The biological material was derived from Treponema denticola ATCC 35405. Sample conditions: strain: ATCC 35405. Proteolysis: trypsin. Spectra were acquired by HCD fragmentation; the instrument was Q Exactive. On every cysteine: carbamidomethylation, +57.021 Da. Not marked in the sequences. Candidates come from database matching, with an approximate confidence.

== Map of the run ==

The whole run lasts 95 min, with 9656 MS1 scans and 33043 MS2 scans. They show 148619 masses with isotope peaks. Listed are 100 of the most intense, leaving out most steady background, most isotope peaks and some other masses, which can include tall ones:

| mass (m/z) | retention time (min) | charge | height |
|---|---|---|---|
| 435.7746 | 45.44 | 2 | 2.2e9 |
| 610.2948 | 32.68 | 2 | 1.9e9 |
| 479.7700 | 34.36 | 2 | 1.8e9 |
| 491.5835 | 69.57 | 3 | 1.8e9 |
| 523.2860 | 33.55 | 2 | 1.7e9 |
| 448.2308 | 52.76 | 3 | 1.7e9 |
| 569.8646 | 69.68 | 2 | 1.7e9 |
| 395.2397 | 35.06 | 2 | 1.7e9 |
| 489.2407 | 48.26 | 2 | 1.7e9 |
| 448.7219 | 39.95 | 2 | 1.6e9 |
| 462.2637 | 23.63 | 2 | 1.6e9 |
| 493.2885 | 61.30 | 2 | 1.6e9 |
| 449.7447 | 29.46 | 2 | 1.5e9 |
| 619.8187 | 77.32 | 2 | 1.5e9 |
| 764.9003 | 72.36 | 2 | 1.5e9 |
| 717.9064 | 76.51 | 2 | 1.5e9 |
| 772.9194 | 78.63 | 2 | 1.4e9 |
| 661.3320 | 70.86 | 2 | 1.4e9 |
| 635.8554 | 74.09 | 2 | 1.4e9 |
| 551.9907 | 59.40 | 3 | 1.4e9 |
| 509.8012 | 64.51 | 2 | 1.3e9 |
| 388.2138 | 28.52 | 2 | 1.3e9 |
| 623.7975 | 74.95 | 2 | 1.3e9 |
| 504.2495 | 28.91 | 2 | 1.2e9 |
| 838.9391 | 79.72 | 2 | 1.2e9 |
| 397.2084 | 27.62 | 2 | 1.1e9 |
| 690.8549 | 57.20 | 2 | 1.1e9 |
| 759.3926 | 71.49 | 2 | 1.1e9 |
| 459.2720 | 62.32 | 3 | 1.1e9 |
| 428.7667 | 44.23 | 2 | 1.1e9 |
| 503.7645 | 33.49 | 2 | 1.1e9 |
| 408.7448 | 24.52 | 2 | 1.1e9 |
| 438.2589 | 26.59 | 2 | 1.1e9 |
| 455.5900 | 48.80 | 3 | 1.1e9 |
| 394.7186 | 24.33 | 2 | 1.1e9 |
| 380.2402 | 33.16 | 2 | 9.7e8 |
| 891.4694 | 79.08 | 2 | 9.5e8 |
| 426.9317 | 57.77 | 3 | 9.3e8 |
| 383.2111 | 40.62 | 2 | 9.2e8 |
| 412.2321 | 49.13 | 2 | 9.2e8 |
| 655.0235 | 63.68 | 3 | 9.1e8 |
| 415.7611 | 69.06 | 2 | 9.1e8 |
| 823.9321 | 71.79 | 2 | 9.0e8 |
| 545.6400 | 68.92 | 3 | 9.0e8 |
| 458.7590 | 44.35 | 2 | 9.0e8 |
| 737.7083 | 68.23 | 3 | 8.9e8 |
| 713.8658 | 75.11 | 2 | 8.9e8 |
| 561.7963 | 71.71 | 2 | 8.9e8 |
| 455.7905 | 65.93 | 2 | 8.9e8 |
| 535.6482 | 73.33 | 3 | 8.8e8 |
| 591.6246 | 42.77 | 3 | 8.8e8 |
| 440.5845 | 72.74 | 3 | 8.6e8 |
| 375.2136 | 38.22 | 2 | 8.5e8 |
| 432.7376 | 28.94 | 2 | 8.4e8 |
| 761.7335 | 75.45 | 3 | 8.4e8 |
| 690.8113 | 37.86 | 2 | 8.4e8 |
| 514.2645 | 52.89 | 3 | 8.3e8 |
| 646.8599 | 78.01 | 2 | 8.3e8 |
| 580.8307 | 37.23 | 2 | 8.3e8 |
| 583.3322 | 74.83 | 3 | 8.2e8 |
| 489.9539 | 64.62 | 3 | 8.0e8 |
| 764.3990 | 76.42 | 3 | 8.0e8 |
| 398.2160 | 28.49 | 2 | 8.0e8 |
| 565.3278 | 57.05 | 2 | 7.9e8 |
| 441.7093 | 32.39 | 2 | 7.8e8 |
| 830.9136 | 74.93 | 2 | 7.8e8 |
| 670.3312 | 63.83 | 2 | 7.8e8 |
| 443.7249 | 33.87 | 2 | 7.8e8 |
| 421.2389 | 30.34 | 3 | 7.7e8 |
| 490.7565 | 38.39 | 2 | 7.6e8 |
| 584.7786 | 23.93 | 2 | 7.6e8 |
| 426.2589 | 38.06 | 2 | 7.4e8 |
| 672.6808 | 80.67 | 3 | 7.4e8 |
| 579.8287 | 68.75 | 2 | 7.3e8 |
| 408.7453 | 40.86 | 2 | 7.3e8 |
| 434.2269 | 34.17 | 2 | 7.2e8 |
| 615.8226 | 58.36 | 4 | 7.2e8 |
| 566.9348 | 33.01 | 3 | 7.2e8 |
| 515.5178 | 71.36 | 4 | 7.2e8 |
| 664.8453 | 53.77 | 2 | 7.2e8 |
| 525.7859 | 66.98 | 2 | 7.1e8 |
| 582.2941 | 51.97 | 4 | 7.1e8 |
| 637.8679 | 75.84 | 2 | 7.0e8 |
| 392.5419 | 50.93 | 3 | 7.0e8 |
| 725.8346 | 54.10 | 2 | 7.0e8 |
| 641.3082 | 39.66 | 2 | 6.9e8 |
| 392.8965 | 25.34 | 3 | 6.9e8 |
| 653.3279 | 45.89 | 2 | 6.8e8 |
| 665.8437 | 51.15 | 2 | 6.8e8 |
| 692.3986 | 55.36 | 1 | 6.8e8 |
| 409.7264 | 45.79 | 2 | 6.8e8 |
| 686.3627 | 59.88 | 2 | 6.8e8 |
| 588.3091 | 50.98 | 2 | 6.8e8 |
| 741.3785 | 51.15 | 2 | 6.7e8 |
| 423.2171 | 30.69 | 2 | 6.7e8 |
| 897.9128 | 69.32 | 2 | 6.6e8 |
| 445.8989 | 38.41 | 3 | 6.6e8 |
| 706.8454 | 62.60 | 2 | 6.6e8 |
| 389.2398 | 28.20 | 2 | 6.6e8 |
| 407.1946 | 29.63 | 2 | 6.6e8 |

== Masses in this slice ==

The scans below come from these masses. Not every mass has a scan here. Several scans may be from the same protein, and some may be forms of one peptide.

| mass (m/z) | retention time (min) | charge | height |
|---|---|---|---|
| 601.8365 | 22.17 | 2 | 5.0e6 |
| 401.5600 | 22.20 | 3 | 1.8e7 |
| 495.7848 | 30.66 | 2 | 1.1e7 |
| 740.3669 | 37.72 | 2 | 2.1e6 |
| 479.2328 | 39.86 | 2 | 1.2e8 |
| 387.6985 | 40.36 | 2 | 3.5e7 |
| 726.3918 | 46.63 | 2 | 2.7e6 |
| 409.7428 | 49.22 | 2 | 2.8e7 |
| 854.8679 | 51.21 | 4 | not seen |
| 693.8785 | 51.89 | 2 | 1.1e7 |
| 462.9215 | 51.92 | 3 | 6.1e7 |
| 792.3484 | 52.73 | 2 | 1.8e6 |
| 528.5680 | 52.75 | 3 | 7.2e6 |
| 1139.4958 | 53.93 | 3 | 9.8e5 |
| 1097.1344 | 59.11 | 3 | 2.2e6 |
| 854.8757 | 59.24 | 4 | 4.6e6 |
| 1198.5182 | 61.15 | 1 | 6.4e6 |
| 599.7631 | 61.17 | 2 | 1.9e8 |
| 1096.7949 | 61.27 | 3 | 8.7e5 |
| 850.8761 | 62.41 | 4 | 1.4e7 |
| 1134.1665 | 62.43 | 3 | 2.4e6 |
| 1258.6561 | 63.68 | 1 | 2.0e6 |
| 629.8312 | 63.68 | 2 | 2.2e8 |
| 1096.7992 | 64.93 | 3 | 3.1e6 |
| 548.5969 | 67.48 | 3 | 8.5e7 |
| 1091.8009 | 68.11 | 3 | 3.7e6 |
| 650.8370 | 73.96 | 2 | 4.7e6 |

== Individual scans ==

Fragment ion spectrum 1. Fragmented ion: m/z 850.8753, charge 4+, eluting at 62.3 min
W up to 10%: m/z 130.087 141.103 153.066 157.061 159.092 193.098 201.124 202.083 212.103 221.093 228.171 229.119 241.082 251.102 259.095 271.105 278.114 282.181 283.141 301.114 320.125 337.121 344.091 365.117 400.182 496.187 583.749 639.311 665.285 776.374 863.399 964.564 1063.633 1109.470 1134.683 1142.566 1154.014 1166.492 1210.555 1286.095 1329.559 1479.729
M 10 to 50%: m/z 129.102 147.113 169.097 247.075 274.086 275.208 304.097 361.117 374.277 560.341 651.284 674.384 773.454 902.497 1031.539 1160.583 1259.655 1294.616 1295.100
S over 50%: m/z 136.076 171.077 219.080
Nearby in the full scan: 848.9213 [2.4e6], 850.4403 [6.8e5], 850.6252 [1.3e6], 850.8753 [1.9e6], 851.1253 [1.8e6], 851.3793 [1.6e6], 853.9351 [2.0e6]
Annotated peaks: 147.113: y1 +K | 275.208: y2 +K | 374.277: y3 +V | 560.341: y5 +GE | 674.384: y6 +N | 773.454: y7 +V | 902.497: y8 +E | 1031.539: y9 +E | 1160.583: y10 +E | 1259.655: y11 +V | 1479.729: y13 +GY | 863.399: y15²⁺ +MD | 1154.014: y20²⁺ | 1210.555: y21²⁺ +I | 247.075: b2 +DM | 304.097: b3 +G | 361.117: b4 +G | 129.102: y1-H2O | 130.087: y1-NH3 | 1142.566: y10-H2O | 1286.095: y23-NH3²⁺ | 219.080: a2 | 141.103: internal PA-CO | 169.097: internal PA | 193.098: internal GY-CO | 201.124: internal VE-CO | 202.083: internal SN | 212.103: internal NP | 221.093: internal GY | 228.171: internal VK | 229.119: internal VE | 241.082: internal EE-H2O | 251.102: internal YS | 259.095: internal EE | 278.114: internal GGY | 282.181: internal PAI | 283.141: internal NPA | 301.114: internal NGE | 400.182: internal EVNG | 639.311: internal PAINQD | 136.076: imm. Y
Sequence: DMGGYSSNPAINQDHSMDGYVEEEVNGEVKK via the M+1 peak (0.95)
Protein: Lipoprotein (TDE_0186, Q73RA5)

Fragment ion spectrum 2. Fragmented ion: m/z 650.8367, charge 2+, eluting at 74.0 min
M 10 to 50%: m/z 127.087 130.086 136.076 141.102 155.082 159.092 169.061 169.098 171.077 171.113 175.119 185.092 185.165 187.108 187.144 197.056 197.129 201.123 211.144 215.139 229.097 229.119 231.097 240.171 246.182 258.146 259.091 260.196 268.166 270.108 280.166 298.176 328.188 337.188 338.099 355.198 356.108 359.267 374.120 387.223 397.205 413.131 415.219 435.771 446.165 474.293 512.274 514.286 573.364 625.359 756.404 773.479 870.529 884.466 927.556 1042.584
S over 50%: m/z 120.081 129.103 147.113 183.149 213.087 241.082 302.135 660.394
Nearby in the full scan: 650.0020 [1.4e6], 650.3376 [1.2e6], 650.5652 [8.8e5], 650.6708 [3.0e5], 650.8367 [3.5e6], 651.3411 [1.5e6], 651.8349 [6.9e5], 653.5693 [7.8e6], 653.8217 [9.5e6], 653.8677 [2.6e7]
Annotated peaks: 147.113: y1 +K | 246.182: y2 +V | 359.267: y3 +L | 474.293: y4 +D | 573.364: y5 +V | 660.394: y6 +S | 773.479: y7 +I | 870.529: y8 +P | 435.771: y8²⁺ | 927.556: y9 +G | 1042.584: y10 +D | 259.091: b2 +[Acetyl]-TD | 374.120: b3 +D | 129.103: y1-H2O | 130.086: y1-NH3 | 241.082: b2-H2O | 356.108: b3-H2O | 413.131: b4-H2O | 231.097: a2 | 268.166: internal GPI | 270.108: internal DGP | 280.166: internal PIS-H2O | 298.176: internal PIS | 302.135: internal SVD | 328.188: internal VDL | 355.198: internal GPIS | 415.219: internal ISVD | 512.274: internal PISVD | 625.359: internal PISVDL
Sequence: [Acetyl]-TDDGPISVDLVK (0.60); or other (0.40)
Protein: Lipoprotein (TDE_0186, Q73RA5), if the peptide is right

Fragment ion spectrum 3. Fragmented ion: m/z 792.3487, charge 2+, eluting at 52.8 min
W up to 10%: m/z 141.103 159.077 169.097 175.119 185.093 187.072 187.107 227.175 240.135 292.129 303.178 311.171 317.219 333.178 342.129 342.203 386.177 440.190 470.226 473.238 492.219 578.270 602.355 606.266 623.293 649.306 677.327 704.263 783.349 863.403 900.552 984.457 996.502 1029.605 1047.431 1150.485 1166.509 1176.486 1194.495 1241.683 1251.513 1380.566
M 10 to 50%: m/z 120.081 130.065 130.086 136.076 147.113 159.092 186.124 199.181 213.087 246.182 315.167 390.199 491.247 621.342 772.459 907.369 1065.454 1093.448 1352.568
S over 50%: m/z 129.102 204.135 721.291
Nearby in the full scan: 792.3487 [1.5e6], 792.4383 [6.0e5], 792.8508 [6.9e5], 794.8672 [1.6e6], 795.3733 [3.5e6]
Annotated peaks: 147.113: y1 +K | 204.135: y2 +G | 333.178: y3 +E | 390.199: y4 +G | 491.247: y5 +T | 677.327: y6 +W | 863.403: y7 +W | 386.177: b3 +NDR | 606.266: b5 +GY | 721.291: b6 +D | 907.369: b7 +W | 1093.448: b8 +W | 1194.495: b9 +T | 1251.513: b10 +G | 1380.566: b11 +E | 129.102: y1-H2O | 130.086: y1-NH3 | 186.124: y2-H2O | 187.107: y2-NH3 | 315.167: y3-H2O | 473.238: y5-H2O | 704.263: b6-NH3 | 1176.486: b9-H2O | 578.270: a5 | 1065.454: a8 | 1166.509: a9 | 1352.568: a11 | 783.349: parent-H2O²⁺ | 159.077: internal TG | 187.072: internal GE | 492.219: internal DRGY | 136.076: imm. Y | 159.092: imm. W
Sequence: NDRGYDWWTGEGK (0.99)
Protein: Lipoprotein (TDE_0186, Q73RA5)

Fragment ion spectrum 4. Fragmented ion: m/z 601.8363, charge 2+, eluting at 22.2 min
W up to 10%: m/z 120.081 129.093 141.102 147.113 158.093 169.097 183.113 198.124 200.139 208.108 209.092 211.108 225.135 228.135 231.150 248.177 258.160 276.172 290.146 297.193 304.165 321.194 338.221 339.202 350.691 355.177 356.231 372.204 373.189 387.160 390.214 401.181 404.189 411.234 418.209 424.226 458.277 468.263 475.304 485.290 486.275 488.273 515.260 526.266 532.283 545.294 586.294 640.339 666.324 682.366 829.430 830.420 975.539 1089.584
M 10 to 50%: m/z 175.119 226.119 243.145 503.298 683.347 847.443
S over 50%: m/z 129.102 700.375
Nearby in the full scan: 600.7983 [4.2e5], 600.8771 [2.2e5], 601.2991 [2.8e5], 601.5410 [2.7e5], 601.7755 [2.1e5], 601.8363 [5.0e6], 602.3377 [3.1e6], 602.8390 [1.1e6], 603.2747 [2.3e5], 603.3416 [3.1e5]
Annotated peaks: 175.119: y1 +R | 290.146: y2 +D | 404.189: y3 +N | 532.283: y4 +K | 700.375: y6 +PA | 350.691: y6²⁺ | 847.443: y7 +F | 424.226: y7²⁺ | 975.539: y8 +K | 488.273: y8²⁺ | 1089.584: y9 +N | 545.294: y9²⁺ | 228.135: b2 +IN | 356.231: b3 +K | 503.298: b4 +F | 158.093: y1-NH3 | 387.160: y3-NH3 | 515.260: y4-NH3 | 586.294: y5-NH3 | 682.366: y6-H2O | 683.347: y6-NH3 | 829.430: y7-H2O | 830.420: y7-NH3 | 211.108: b2-NH3 | 338.221: b3-H2O | 339.202: b3-NH3 | 485.290: b4-H2O | 486.275: b4-NH3 | 200.139: a2 | 475.304: a4 | 141.102: internal PA-CO | 169.097: internal PA | 243.145: internal NK | 248.177: internal KF-CO | 276.172: internal KF | 297.193: internal PAK | 390.214: internal NKF | 411.234: internal PAKN | 526.266: internal PAKND | 120.081: imm. F
Sequence: INKFPAKNDR (0.99)
Protein: Lipoprotein (TDE_0186, Q73RA5)

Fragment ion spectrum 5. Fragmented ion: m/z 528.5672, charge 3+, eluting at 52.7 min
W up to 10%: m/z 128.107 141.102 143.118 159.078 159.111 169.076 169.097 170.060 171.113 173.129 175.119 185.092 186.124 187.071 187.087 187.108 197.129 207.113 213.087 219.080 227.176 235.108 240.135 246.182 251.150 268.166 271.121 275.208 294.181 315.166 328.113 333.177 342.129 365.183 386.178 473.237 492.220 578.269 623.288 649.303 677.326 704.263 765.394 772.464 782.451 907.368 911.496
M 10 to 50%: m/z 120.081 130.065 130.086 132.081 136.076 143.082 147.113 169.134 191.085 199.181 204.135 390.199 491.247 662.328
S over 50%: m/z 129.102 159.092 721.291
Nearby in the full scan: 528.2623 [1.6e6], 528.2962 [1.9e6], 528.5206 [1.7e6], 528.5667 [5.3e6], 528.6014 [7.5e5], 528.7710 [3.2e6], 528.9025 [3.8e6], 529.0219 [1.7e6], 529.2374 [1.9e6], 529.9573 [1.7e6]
Same neutral mass as scan 3, at another charge and at about the same time. Shared peaks include scan 3's b6, b7, y1, y2, y3, y4, y5 and y6.
Annotated peaks: 147.113: y1 +K | 204.135: y2 +G | 333.177: y3 +E | 390.199: y4 +G | 491.247: y5 +T | 677.326: y6 +W | 386.178: b3 +NDR | 721.291: b6 +GYD | 907.368: b7 +W | 129.102: y1-H2O | 130.086: y1-NH3 | 186.124: y2-H2O | 187.108: y2-NH3 | 315.166: y3-H2O | 187.087: y4-NH3²⁺ | 473.237: y5-H2O | 704.263: b6-NH3 | 159.078: internal TG | 187.071: internal GE | 492.220: internal DRGY | 136.076: imm. Y | 159.092: imm. W
Sequence: NDRGYDWWTGEGK (0.99)
Protein: Lipoprotein (TDE_0186, Q73RA5)

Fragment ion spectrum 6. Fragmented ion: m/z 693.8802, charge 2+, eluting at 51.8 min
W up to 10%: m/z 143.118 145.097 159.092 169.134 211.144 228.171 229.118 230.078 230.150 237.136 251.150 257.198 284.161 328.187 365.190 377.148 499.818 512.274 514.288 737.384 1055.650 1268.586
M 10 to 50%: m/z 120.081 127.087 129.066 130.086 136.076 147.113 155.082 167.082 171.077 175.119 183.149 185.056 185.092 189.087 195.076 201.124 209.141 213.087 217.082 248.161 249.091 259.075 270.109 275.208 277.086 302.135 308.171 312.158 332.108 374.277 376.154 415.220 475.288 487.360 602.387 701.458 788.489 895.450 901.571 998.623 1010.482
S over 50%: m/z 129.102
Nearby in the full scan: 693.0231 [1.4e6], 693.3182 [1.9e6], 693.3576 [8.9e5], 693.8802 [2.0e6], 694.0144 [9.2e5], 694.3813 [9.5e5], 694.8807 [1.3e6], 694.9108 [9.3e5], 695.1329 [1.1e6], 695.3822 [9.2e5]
Annotated peaks: 147.113: y1 +K | 275.208: y2 +K | 374.277: y3 +V | 487.360: y4 +L | 602.387: y5 +D | 701.458: y6 +V | 788.489: y7 +S | 901.571: y8 +I | 998.623: y9 +P | 499.818: y9²⁺ | 1055.650: y10 +G | 217.082: b2 +TD | 332.108: b3 +D | 129.102: y1-H2O | 130.086: y1-NH3 | 257.198: y2-H2O | 189.087: a2 | 270.109: internal DGP | 302.135: internal SVD | 328.187: internal VDL | 415.220: internal ISVD | 512.274: internal PISVD
Sequence: TDDGPISVDLVKK (0.99)
Protein: Lipoprotein (TDE_0186, Q73RA5)
Probably mixed in: M[Oxidation]EVDGTFDNLTK [z=2] - 248.161: y2 | 277.086: b2 | 376.154: b3 | 475.288: y4 | 737.384: y6 | 895.450: y8 | 1010.482: y9

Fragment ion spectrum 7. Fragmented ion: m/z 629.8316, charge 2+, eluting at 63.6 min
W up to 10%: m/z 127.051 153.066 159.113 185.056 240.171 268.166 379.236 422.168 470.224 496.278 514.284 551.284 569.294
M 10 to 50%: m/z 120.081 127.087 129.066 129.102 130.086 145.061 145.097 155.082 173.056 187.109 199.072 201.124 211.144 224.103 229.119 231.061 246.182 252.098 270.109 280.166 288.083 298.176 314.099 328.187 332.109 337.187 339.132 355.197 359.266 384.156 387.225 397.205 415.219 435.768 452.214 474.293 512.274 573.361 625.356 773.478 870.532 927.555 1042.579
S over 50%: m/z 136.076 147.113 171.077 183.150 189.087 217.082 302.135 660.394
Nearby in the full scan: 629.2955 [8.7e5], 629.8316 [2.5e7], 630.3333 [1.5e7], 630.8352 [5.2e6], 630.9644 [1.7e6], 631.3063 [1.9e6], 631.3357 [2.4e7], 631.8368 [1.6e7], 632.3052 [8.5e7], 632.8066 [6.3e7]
Against scan 6, this peptide measures about 128.10 Da lighter. The peaks in common include that scan's b2, b3 and y1. Moved by the same mass: that scan's y3 to 246.182 (y2 here), y4 to 359.266 (y3 here), y5 to 474.293 (y4 here), y6 to 573.361 (y5 here), y7 to 660.394 (y6 here).
Annotated peaks: 147.113: y1 +K | 246.182: y2 +V | 359.266: y3 +L | 474.293: y4 +D | 573.361: y5 +V | 660.394: y6 +S | 773.478: y7 +I | 870.532: y8 +P | 435.768: y8²⁺ | 927.555: y9 +G | 1042.579: y10 +D | 217.082: b2 +TD | 332.109: b3 +D | 129.102: y1-H2O | 130.086: y1-NH3 | 199.072: b2-H2O | 314.099: b3-H2O | 189.087: a2 | 268.166: internal GPI | 270.109: internal DGP | 280.166: internal PIS-H2O | 288.083: internal DDG | 298.176: internal PIS | 302.135: internal SVD | 328.187: internal VDL | 355.197: internal GPIS | 415.219: internal ISVD | 512.274: internal PISVD | 625.356: internal PISVDL
Sequence: TDDGPISVDLVK (0.99)
Protein: Lipoprotein (TDE_0186, Q73RA5)

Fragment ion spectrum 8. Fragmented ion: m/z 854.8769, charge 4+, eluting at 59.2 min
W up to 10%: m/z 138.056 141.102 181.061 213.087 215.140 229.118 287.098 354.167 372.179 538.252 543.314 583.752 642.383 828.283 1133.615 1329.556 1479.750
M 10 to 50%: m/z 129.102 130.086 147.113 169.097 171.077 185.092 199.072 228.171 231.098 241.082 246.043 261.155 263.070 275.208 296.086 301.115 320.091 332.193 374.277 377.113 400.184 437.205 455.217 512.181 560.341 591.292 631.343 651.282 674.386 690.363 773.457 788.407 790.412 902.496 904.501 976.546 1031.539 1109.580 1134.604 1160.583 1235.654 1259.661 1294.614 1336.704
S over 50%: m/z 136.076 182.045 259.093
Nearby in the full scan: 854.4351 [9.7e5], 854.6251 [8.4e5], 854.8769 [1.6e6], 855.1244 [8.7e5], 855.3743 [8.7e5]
Annotated peaks: 147.113: y1 +K | 275.208: y2 +K | 374.277: y3 +V | 560.341: y5 +GE | 674.386: y6 +N | 773.457: y7 +V | 902.496: y8 +E | 1031.539: y9 +E | 1160.583: y10 +E | 1259.661: y11 +V | 1479.750: y13 +GY | 1294.614: y23²⁺ | 263.070: b2 +DM[Oxidation] | 320.091: b3 +G | 377.113: b4 +G | 828.283: b8 | 129.102: y1-H2O | 130.086: y1-NH3 | 543.314: y5-NH3 | 199.072: b2-CH4SO | 301.115: internal NGE | 400.184: internal EVNG | 136.076: imm. Y
Sequence: DM[Oxidation]GGYSSNPAINQDHSMDGYVEEEVNGEVKK via the M+1 peak (0.98)
Protein: Lipoprotein (TDE_0186, Q73RA5)

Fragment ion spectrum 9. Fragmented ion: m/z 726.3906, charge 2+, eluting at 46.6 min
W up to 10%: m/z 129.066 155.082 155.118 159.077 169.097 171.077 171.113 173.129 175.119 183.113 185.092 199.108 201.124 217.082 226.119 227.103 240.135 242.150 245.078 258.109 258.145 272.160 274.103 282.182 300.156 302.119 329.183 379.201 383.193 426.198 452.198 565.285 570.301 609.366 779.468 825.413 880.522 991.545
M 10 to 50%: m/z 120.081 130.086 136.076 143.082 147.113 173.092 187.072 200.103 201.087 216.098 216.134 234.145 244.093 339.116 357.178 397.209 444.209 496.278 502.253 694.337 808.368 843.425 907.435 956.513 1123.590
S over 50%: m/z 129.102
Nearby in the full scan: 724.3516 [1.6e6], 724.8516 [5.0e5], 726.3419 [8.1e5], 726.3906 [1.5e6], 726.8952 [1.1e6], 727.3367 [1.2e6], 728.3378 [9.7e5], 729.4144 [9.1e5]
Annotated peaks: 147.113: y1 +K | 234.145: y2 +S | 397.209: y3 +Y | 496.278: y4 +V | 609.366: y5 +L | 779.468: y7 +GL | 880.522: y8 +T | 201.087: b2 +[Delta:H(2)C(2)]-SS | 329.183: b3 +K | 444.209: b4 +D | 843.425: b8 | 956.513: b9 +L | 129.102: y1-H2O | 130.086: y1-NH3 | 216.134: y2-H2O | 379.201: y3-H2O | 991.545: y9-NH3 | 426.198: b4-H2O | 825.413: b8-H2O | 173.092: a2 | 159.077: internal TG | 171.113: internal GL | 216.098: internal DQ-CO | 244.093: internal DQ | 272.160: internal TGL | 136.076: imm. Y
Sequence: [Delta:H(2)C(2)]-SSKDQTGLLVYSK (0.85); or other (0.15)
Protein: Lipoprotein (TDE_0186, Q73RA5)

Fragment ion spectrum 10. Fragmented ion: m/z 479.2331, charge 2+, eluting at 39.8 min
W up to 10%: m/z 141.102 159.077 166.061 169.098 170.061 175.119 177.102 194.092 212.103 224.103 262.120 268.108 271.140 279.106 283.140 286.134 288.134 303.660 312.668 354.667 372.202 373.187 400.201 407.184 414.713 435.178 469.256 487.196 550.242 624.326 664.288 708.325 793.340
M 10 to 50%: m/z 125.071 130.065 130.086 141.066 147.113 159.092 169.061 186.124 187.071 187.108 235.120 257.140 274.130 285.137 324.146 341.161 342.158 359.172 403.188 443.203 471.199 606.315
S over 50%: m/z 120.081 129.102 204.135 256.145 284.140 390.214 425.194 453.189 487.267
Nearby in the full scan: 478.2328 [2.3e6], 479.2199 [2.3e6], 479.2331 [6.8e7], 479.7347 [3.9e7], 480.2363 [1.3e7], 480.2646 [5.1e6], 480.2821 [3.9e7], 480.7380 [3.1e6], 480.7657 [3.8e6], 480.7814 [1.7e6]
Annotated peaks: 147.113: y1 +K | 204.135: y2 +G | 390.214: y3 +W | 487.267: y4 +P | 624.326: y5 +H | 312.668: y5²⁺ | 414.713: y7²⁺ +GF | 187.071: b2 +EG | 471.199: b4 +FH | 129.102: y1-H2O | 130.086: y1-NH3 | 186.124: y2-H2O | 187.108: y2-NH3 | 372.202: y3-H2O | 373.187: y3-NH3 | 469.256: y4-H2O | 169.061: b2-H2O | 453.189: b4-H2O | 550.242: b5-H2O | 793.340: b7-H2O | 159.077: a2 | 443.203: a4 | 235.120: internal HP | 256.145: internal PW-CO | 257.140: internal FH-CO | 284.140: internal PW | 285.137: internal FH | 341.161: internal PWG | 342.158: internal GFH | 120.081: imm. F | 159.092: imm. W
Sequence: EGFHPWGK (0.99)
Protein: Lipoprotein (TDE_0186, Q73RA5)

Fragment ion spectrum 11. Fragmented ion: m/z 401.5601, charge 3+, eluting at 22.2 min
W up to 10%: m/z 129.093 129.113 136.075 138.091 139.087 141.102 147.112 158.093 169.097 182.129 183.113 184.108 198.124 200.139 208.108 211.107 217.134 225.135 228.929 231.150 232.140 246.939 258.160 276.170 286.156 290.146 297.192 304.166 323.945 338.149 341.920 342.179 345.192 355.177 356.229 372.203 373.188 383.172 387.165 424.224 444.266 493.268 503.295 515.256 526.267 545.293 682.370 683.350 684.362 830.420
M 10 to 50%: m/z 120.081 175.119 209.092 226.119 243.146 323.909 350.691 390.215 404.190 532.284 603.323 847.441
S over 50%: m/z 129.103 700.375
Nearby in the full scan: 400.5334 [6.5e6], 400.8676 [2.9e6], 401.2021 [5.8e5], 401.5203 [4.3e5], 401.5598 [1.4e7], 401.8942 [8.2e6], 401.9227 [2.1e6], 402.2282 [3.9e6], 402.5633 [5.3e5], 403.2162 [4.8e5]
Same neutral mass as scan 4, at another charge and at about the same time. Recurring here: that scan's y2, y3, y4, y6, y6²⁺, y7, y7²⁺ and y9²⁺.
Annotated peaks: 175.119: y1 +R | 290.146: y2 +D | 404.190: y3 +N | 532.284: y4 +K | 603.323: y5 +A | 700.375: y6 +P | 350.691: y6²⁺ | 847.441: y7 +F | 424.224: y7²⁺ | 545.293: y9²⁺ +NK | 356.229: b3 +INK | 503.295: b4 +F | 158.093: y1-NH3 | 387.165: y3-NH3 | 515.256: y4-NH3 | 682.370: y6-H2O | 683.350: y6-NH3 | 342.179: y6-NH3²⁺ | 830.420: y7-NH3 | 211.107: b2-NH3 | 243.146: b4-H2O²⁺ | 200.139: a2 | 141.102: internal PA-CO | 169.097: internal PA | 276.170: internal KF | 297.192: internal PAK | 390.215: internal NKF | 120.081: imm. F | 129.113: imm. R
Sequence: INKFPAKNDR (0.99)
Protein: Lipoprotein (TDE_0186, Q73RA5)

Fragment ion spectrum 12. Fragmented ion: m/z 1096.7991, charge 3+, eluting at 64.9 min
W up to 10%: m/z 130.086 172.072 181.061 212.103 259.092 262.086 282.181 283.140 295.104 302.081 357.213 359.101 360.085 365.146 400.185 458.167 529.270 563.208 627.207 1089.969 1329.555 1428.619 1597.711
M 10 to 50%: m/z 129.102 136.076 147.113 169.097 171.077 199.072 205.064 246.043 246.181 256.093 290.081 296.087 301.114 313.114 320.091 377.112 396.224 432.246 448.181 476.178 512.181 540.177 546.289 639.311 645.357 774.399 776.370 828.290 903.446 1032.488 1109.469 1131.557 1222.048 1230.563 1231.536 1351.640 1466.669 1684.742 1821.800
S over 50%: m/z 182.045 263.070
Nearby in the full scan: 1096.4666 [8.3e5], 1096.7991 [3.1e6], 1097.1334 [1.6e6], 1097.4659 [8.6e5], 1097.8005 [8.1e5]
Annotated peaks: 147.113: y1 +K | 246.181: y2 +V | 432.246: y4 +GE | 546.289: y5 +N | 645.357: y6 +V | 774.399: y7 +E | 903.446: y8 +E | 1032.488: y9 +E | 1131.557: y10 +V | 1351.640: y12 +GY | 1466.669: y13 +D | 1597.711: y14 +M | 1684.742: y15 +S | 1821.800: y16 +H | 1089.969: y19²⁺ +NQD | 1230.563: y22²⁺ +PAI | 263.070: b2 +DM[Oxidation] | 320.091: b3 +G | 377.112: b4 +G | 540.177: b5 +Y | 627.207: b6 +S | 828.290: b8 +SN | 1109.469: b11 +PAI | 129.102: y1-H2O | 130.086: y1-NH3 | 357.213: y3-H2O | 1222.048: y22-NH3²⁺ | 199.072: b2-CH4SO | 256.093: b3-CH4SO | 302.081: b3-H2O | 313.114: b4-CH4SO | 359.101: b4-H2O | 476.178: b5-CH4SO | 563.208: b6-CH4SO | 512.181: a5 | 169.097: internal PA | 172.072: internal NG | 205.064: internal M[Oxidation]G | 212.103: internal NP | 259.092: internal EE | 262.086: internal M[Oxidation]GG | 282.181: internal PAI | 283.140: internal NPA | 301.114: internal NGE | 365.146: internal GGYS | 396.224: internal NPAI | 400.185: internal EVNG | 639.311: internal PAINQD | 136.076: imm. Y
Sequence: DM[Oxidation]GGYSSNPAINQDHSMDGYVEEEVNGEVK via the M+1 peak (0.99)
Protein: Lipoprotein (TDE_0186, Q73RA5)

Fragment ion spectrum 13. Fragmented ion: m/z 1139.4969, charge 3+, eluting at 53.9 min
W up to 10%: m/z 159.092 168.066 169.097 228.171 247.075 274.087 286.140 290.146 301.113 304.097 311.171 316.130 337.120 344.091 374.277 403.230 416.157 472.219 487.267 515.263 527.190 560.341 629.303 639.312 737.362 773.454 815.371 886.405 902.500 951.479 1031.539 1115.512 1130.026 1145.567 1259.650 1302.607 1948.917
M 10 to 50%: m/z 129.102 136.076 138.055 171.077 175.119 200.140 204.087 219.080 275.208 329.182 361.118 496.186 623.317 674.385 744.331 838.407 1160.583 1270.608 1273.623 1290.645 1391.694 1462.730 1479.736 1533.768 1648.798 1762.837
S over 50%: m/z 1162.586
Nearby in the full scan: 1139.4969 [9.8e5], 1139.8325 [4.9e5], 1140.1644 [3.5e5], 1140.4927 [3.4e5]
Annotated peaks: 275.208: y2 +KK | 374.277: y3 +V | 560.341: y5 +GE | 674.385: y6 +N | 773.454: y7 +V | 902.500: y8 +E | 1031.539: y9 +E | 1160.583: y10 +E | 1259.650: y11 +V | 1479.736: y13 +GY | 1302.607: y23²⁺ | 247.075: b2 +DM | 304.097: b3 +G | 361.118: b4 +G | 129.102: y1-H2O | 329.182: y6-NH3²⁺ | 1270.608: y23-CH4SO²⁺ | 219.080: a2 | 286.140: internal GEV | 301.113: internal NGE | 639.312: internal PAINQD | 136.076: imm. Y
Sequence: DMGGYSSNPAINQDHSM[Oxidation]DGYVEEEVNGEVKK via the M+1 peak (0.85); or other (0.15)
Protein: Lipoprotein (TDE_0186, Q73RA5)

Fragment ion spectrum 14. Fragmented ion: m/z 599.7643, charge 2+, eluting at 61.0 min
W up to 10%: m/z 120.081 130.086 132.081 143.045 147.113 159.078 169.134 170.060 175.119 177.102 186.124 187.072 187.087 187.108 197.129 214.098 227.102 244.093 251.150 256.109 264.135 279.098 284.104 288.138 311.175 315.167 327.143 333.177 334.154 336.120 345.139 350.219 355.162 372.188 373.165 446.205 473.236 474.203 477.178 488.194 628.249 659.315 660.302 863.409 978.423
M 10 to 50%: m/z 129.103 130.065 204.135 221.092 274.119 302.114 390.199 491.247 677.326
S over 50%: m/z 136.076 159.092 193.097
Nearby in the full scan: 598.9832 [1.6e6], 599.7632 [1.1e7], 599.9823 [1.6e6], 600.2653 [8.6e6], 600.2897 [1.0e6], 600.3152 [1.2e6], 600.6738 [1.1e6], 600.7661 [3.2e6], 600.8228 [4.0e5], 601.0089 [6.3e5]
Relative to scan 5, this peptide measures about 385.17 Da lighter. The peaks in common include scan 5's y1, y2, y3, y4, y5 and y6. Shifted by that mass: that scan's b6 to 336.120 (b3 here).
Annotated peaks: 147.113: y1 +K | 204.135: y2 +G | 333.177: y3 +E | 390.199: y4 +G | 491.247: y5 +T | 677.326: y6 +W | 863.409: y7 +W | 221.092: b2 +GY | 336.120: b3 +D | 129.103: y1-H2O | 130.086: y1-NH3 | 186.124: y2-H2O | 187.108: y2-NH3 | 315.167: y3-H2O | 372.188: y4-H2O | 473.236: y5-H2O | 659.315: y6-H2O | 660.302: y6-NH3 | 193.097: a2 | 159.078: internal TG | 187.072: internal GE | 244.093: internal GEG | 274.119: internal DW-CO | 279.098: internal YD | 302.114: internal DW | 345.139: internal TGEG | 373.165: internal WW | 488.194: internal DWW | 136.076: imm. Y | 159.092: imm. W
Sequence: GYDWWTGEGK (0.99)
Protein: Lipoprotein (TDE_0186, Q73RA5)

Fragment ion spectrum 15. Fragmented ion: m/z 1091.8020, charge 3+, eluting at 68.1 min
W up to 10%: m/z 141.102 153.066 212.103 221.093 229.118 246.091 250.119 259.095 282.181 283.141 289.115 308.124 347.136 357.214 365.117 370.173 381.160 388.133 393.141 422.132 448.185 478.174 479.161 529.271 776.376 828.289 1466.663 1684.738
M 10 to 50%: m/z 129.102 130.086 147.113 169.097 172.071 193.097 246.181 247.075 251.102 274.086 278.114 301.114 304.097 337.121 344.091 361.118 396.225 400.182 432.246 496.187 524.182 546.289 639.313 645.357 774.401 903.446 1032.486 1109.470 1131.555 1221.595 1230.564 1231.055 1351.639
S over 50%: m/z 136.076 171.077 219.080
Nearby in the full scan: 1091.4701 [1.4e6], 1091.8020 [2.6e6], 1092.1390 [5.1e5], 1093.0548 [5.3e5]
Annotated peaks: 147.113: y1 +K | 246.181: y2 +V | 432.246: y4 +GE | 546.289: y5 +N | 645.357: y6 +V | 774.401: y7 +E | 903.446: y8 +E | 1032.486: y9 +E | 1131.555: y10 +V | 1351.639: y12 +GY | 1466.663: y13 +D | 1684.738: y15 +SM | 1230.564: y22²⁺ | 247.075: b2 +DM | 304.097: b3 +G | 361.118: b4 +G | 524.182: b5 +Y | 129.102: y1-H2O | 130.086: y1-NH3 | 357.214: y3-H2O | 219.080: a2 | 496.187: a5 | 141.102: internal PA-CO | 169.097: internal PA | 172.071: internal NG | 193.097: internal GY-CO | 212.103: internal NP | 221.093: internal GY | 229.118: internal VE | 246.091: internal MGG | 251.102: internal YS | 259.095: internal EE | 278.114: internal GGY | 282.181: internal PAI | 283.141: internal NPA | 289.115: internal SSN | 301.114: internal NGE | 308.124: internal GYS | 370.173: internal SNPA | 388.133: internal EEE | 396.225: internal NPAI | 400.182: internal EVNG | 639.313: internal PAINQD | 136.076: imm. Y | 1231.055: y22²⁺ iso1
Sequence: DMGGYSSNPAINQDHSMDGYVEEEVNGEVK via the M+2 peak (0.95)
Protein: Lipoprotein (TDE_0186, Q73RA5)

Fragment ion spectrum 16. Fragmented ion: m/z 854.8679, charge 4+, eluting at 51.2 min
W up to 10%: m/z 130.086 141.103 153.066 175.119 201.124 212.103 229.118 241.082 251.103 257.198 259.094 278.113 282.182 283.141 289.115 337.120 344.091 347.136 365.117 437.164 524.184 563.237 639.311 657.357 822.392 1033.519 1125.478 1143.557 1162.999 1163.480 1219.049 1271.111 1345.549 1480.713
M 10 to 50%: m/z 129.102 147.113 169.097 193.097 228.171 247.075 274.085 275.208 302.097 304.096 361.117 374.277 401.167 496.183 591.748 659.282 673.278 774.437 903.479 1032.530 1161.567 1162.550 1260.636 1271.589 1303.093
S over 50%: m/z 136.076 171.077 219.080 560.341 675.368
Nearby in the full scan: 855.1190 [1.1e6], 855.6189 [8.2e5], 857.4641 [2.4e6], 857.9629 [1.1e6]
Annotated peaks: 147.113: y1 +K | 275.208: y2 +K | 374.277: y3 +V | 560.341: y5 +GE | 675.368: y6 +N[Deamidated] | 774.437: y7 +V | 903.479: y8 +E | 1032.530: y9 +E | 1161.567: y10 +E | 1260.636: y11 +V | 1480.713: y13 +GY | 1219.049: y21²⁺ | 1303.093: y23²⁺ +PA | 247.075: b2 +DM | 304.096: b3 +G | 361.117: b4 +G | 524.184: b5 +Y | 129.102: y1-H2O | 130.086: y1-NH3 | 257.198: y2-H2O | 657.357: y6-H2O | 1143.557: y10-H2O | 219.080: a2 | 141.103: internal PA-CO | 169.097: internal PA | 201.124: internal VE-CO | 212.103: internal NP | 228.171: internal VK | 229.118: internal VE | 241.082: internal EE-H2O | 251.103: internal YS | 259.094: internal EE | 278.113: internal GGY | 282.182: internal PAI | 283.141: internal NPA | 289.115: internal SSN | 302.097: internal N[Deamidated]GE | 401.167: internal EVN[Deamidated]G | 639.311: internal PAINQD | 136.076: imm. Y
Sequence: DMGGYSSNPAINQDHSM[Oxidation]DGYVEEEVN[Deamidated]GEVKK (0.95)
Protein: Lipoprotein (TDE_0186, Q73RA5)

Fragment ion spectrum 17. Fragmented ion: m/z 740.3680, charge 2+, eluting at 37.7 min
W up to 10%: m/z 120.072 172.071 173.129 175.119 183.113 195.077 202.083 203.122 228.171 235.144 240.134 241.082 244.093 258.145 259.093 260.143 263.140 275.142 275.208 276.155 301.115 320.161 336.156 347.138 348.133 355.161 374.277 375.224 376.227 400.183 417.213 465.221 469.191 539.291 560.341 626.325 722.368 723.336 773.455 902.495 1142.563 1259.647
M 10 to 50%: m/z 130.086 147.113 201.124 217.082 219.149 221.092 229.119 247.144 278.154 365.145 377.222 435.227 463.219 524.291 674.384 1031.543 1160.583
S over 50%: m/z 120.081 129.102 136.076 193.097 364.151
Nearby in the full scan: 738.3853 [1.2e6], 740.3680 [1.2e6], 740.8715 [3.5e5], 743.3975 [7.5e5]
Compared with scan 16, this peptide measures about 1936.72 Da lighter. The peaks in common include that scan's y1, y2, y3 and y5.
Annotated peaks: 147.113: y1 +K | 275.208: y2 +K | 374.277: y3 +V | 560.341: y5 +GE | 674.384: y6 +N | 773.455: y7 +V | 902.495: y8 +E | 1031.543: y9 +E | 1160.583: y10 +E | 1259.647: y11 +V | 221.092: b2 +GY | 320.161: b3 +V | 129.102: y1-H2O | 130.086: y1-NH3 | 1142.563: y10-H2O | 193.097: a2 | 301.115: internal NGE | 400.183: internal EVNG | 136.076: imm. Y
Sequence: GYVEEEVNGEVKK (0.99)
Protein: Lipoprotein (TDE_0186, Q73RA5)

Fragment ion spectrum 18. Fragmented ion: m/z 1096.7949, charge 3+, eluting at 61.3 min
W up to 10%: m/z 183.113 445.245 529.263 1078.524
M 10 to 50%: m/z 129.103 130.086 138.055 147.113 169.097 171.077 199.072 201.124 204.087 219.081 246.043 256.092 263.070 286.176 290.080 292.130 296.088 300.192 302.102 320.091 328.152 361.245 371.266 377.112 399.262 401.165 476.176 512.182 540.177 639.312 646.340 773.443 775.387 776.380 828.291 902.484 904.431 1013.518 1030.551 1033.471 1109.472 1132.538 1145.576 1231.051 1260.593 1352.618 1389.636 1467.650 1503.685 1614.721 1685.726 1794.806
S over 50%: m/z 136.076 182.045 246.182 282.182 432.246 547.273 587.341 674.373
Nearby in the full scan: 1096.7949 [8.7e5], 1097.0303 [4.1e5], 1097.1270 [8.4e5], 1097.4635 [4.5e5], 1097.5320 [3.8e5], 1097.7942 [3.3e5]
Relative to scan 16, this peptide measures about 128.08 Da lighter. The peaks in common include that scan's y1. Shifted by that mass: that scan's y8 to 775.387 (y7 here), y9 to 904.431 (y8 here), y10 to 1033.471 (y9 here), y11 to 1132.538 (y10 here), y13 to 1352.618 (y12 here).
Annotated peaks: 147.113: y1 +K | 246.182: y2 +V | 432.246: y4 +GE | 547.273: y5 +N[Deamidated] | 646.340: y6 +V | 775.387: y7 +E | 904.431: y8 +E | 1033.471: y9 +E | 1132.538: y10 +V | 1352.618: y12 +GY | 1467.650: y13 +D | 1685.726: y15 +SM | 1231.051: y22²⁺ | 263.070: b2 +DM[Oxidation] | 320.091: b3 +G | 377.112: b4 +G | 540.177: b5 +Y | 828.291: b8 +SSN | 129.103: y1-H2O | 130.086: y1-NH3 | 529.263: y5-H2O | 199.072: b2-CH4SO | 256.092: b3-CH4SO | 476.176: b5-CH4SO | 512.182: a5 | 169.097: internal PA | 219.081: internal SM | 282.182: internal PAI | 401.165: internal EVN[Deamidated]G | 639.312: internal PAINQD | 136.076: imm. Y
Sequence: DM[Oxidation]GGYSSNPAINQDHSMDGYVEEEVN[Deamidated]GEVK (0.99)
Protein: Lipoprotein (TDE_0186, Q73RA5)

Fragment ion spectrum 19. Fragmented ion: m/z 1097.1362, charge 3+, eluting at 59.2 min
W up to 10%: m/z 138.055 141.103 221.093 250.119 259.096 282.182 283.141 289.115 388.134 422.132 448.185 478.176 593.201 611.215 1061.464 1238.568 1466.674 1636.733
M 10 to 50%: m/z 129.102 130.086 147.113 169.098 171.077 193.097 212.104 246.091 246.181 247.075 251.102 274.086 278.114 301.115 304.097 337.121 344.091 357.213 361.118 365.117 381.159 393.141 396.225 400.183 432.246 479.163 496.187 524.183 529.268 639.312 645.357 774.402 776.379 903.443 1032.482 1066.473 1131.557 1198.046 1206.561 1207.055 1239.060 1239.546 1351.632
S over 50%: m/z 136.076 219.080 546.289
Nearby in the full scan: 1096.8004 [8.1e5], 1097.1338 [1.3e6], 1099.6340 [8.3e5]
Annotated peaks: 147.113: y1 +K | 246.181: y2 +V | 432.246: y4 +GE | 546.289: y5 +N | 645.357: y6 +V | 774.402: y7 +E | 903.443: y8 +E | 1032.482: y9 +E | 1131.557: y10 +V | 1351.632: y12 +GY | 1466.674: y13 +D | 247.075: b2 +DM | 304.097: b3 +G | 361.118: b4 +G | 524.183: b5 +Y | 611.215: b6 +S | 129.102: y1-H2O | 130.086: y1-NH3 | 357.213: y3-H2O | 529.268: y5-NH3 | 1636.733: y15-CH4SO | 593.201: b6-H2O | 219.080: a2 | 496.187: a5 | 141.103: internal PA-CO | 169.098: internal PA | 193.097: internal GY-CO | 212.104: internal NP | 221.093: internal GY | 246.091: internal MGG | 251.102: internal YS | 278.114: internal GGY | 282.182: internal PAI | 283.141: internal NPA | 289.115: internal SSN | 301.115: internal NGE | 388.134: internal EEE | 396.225: internal NPAI | 400.183: internal EVNG | 639.312: internal PAINQD | 136.076: imm. Y
Sequence: DMGGYSSNPAINQDHSM[Oxidation]DGYVEEEVNGEVK via the M+2 peak (0.90)
Protein: Lipoprotein (TDE_0186, Q73RA5)

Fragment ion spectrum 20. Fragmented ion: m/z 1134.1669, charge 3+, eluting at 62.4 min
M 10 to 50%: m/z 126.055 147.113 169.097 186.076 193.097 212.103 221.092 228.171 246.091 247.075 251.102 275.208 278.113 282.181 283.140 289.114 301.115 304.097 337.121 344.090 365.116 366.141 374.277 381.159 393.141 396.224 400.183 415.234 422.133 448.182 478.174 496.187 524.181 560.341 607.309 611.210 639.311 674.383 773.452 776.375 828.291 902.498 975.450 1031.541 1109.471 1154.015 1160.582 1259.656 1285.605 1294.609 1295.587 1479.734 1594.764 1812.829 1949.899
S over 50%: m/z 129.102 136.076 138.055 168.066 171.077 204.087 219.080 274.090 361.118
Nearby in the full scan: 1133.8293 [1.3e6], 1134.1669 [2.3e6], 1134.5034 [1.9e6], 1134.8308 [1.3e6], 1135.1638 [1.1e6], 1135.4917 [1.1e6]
Annotated peaks: 147.113: y1 +K | 275.208: y2 +K | 374.277: y3 +V | 560.341: y5 +GE | 674.383: y6 +N | 773.452: y7 +V | 902.498: y8 +E | 1031.541: y9 +E | 1160.582: y10 +E | 1259.656: y11 +V | 1479.734: y13 +GY | 1594.764: y14 +D | 1812.829: y16 +SM | 1949.899: y17 +H | 975.450: y17²⁺ | 1154.015: y20²⁺ +NQD | 1294.609: y23²⁺ +PAI | 247.075: b2 +DM | 304.097: b3 +G | 361.118: b4 +G | 524.181: b5 +Y | 611.210: b6 +S | 129.102: y1-H2O | 1285.605: y23-H2O²⁺ | 219.080: a2 | 496.187: a5 | 169.097: internal PA | 193.097: internal GY-CO | 212.103: internal NP | 221.092: internal GY | 228.171: internal VK | 246.091: internal MGG | 251.102: internal YS | 278.113: internal GGY | 282.181: internal PAI | 283.140: internal NPA | 289.114: internal SSN | 301.115: internal NGE | 396.224: internal NPAI | 400.183: internal EVNG | 639.311: internal PAINQD | 136.076: imm. Y
Sequence: DMGGYSSNPAINQDHSMDGYVEEEVNGEVKK via the M+1 peak (0.98)
Protein: Lipoprotein (TDE_0186, Q73RA5)

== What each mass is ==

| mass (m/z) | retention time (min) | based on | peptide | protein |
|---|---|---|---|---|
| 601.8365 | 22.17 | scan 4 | INKFPAKNDR | Lipoprotein (Q73RA5) |
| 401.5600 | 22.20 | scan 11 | INKFPAKNDR | Lipoprotein (Q73RA5) |
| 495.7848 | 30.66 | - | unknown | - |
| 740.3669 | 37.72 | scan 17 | GYVEEEVNGEVKK | Lipoprotein (Q73RA5) |
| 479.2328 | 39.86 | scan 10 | EGFHPWGK | Lipoprotein (Q73RA5) |
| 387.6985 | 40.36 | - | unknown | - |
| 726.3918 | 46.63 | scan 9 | [Delta:H(2)C(2)]-SSKDQTGLLVYSK | Lipoprotein (Q73RA5) |
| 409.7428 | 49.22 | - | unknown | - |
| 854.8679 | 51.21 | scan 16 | DMGGYSSNPAINQDHSM[Oxidation]DGYVEEEVN[Deamidated]GEVKK | Lipoprotein (Q73RA5) |
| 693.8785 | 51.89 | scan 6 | TDDGPISVDLVKK | Lipoprotein (Q73RA5) |
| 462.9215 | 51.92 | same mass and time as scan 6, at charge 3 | TDDGPISVDLVKK | Lipoprotein (Q73RA5) |
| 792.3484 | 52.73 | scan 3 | NDRGYDWWTGEGK | Lipoprotein (Q73RA5) |
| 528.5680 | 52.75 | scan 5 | NDRGYDWWTGEGK | Lipoprotein (Q73RA5) |
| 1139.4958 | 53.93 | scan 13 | DMGGYSSNPAINQDHSM[Oxidation]DGYVEEEVNGEVKK via the M+1 peak | Lipoprotein (Q73RA5) |
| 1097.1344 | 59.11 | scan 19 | DMGGYSSNPAINQDHSM[Oxidation]DGYVEEEVNGEVK via the M+2 peak | Lipoprotein (Q73RA5) |
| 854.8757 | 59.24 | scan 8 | DM[Oxidation]GGYSSNPAINQDHSMDGYVEEEVNGEVKK via the M+1 peak | Lipoprotein (Q73RA5) |
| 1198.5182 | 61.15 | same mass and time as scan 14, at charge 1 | GYDWWTGEGK | Lipoprotein (Q73RA5) |
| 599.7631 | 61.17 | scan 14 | GYDWWTGEGK | Lipoprotein (Q73RA5) |
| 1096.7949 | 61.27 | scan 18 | DM[Oxidation]GGYSSNPAINQDHSMDGYVEEEVN[Deamidated]GEVK | Lipoprotein (Q73RA5) |
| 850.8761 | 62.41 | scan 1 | DMGGYSSNPAINQDHSMDGYVEEEVNGEVKK via the M+1 peak | Lipoprotein (Q73RA5) |
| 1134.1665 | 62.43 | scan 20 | DMGGYSSNPAINQDHSMDGYVEEEVNGEVKK via the M+1 peak | Lipoprotein (Q73RA5) |
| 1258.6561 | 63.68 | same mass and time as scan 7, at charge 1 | TDDGPISVDLVK | Lipoprotein (Q73RA5) |
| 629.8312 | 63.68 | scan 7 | TDDGPISVDLVK | Lipoprotein (Q73RA5) |
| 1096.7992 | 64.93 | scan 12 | DM[Oxidation]GGYSSNPAINQDHSMDGYVEEEVNGEVK via the M+1 peak | Lipoprotein (Q73RA5) |
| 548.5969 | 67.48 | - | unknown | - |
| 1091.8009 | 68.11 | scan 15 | DMGGYSSNPAINQDHSMDGYVEEEVNGEVK via the M+2 peak | Lipoprotein (Q73RA5) |
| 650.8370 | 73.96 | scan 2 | [Acetyl]-TDDGPISVDLVK (uncertain) | Lipoprotein (Q73RA5), if the peptide is right |

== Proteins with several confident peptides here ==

- Scans 1, 3, 4, 5, 6, 7, 8, 9, 10, 11, 12, 13, 14, 15, 16, 17, 18, 19 and 20: 10 peptides of Lipoprotein (TDE_0186, Q73RA5). These scans cover residues 271-296 and 356-414 of its 441 residues. Scan 2 may belong here too.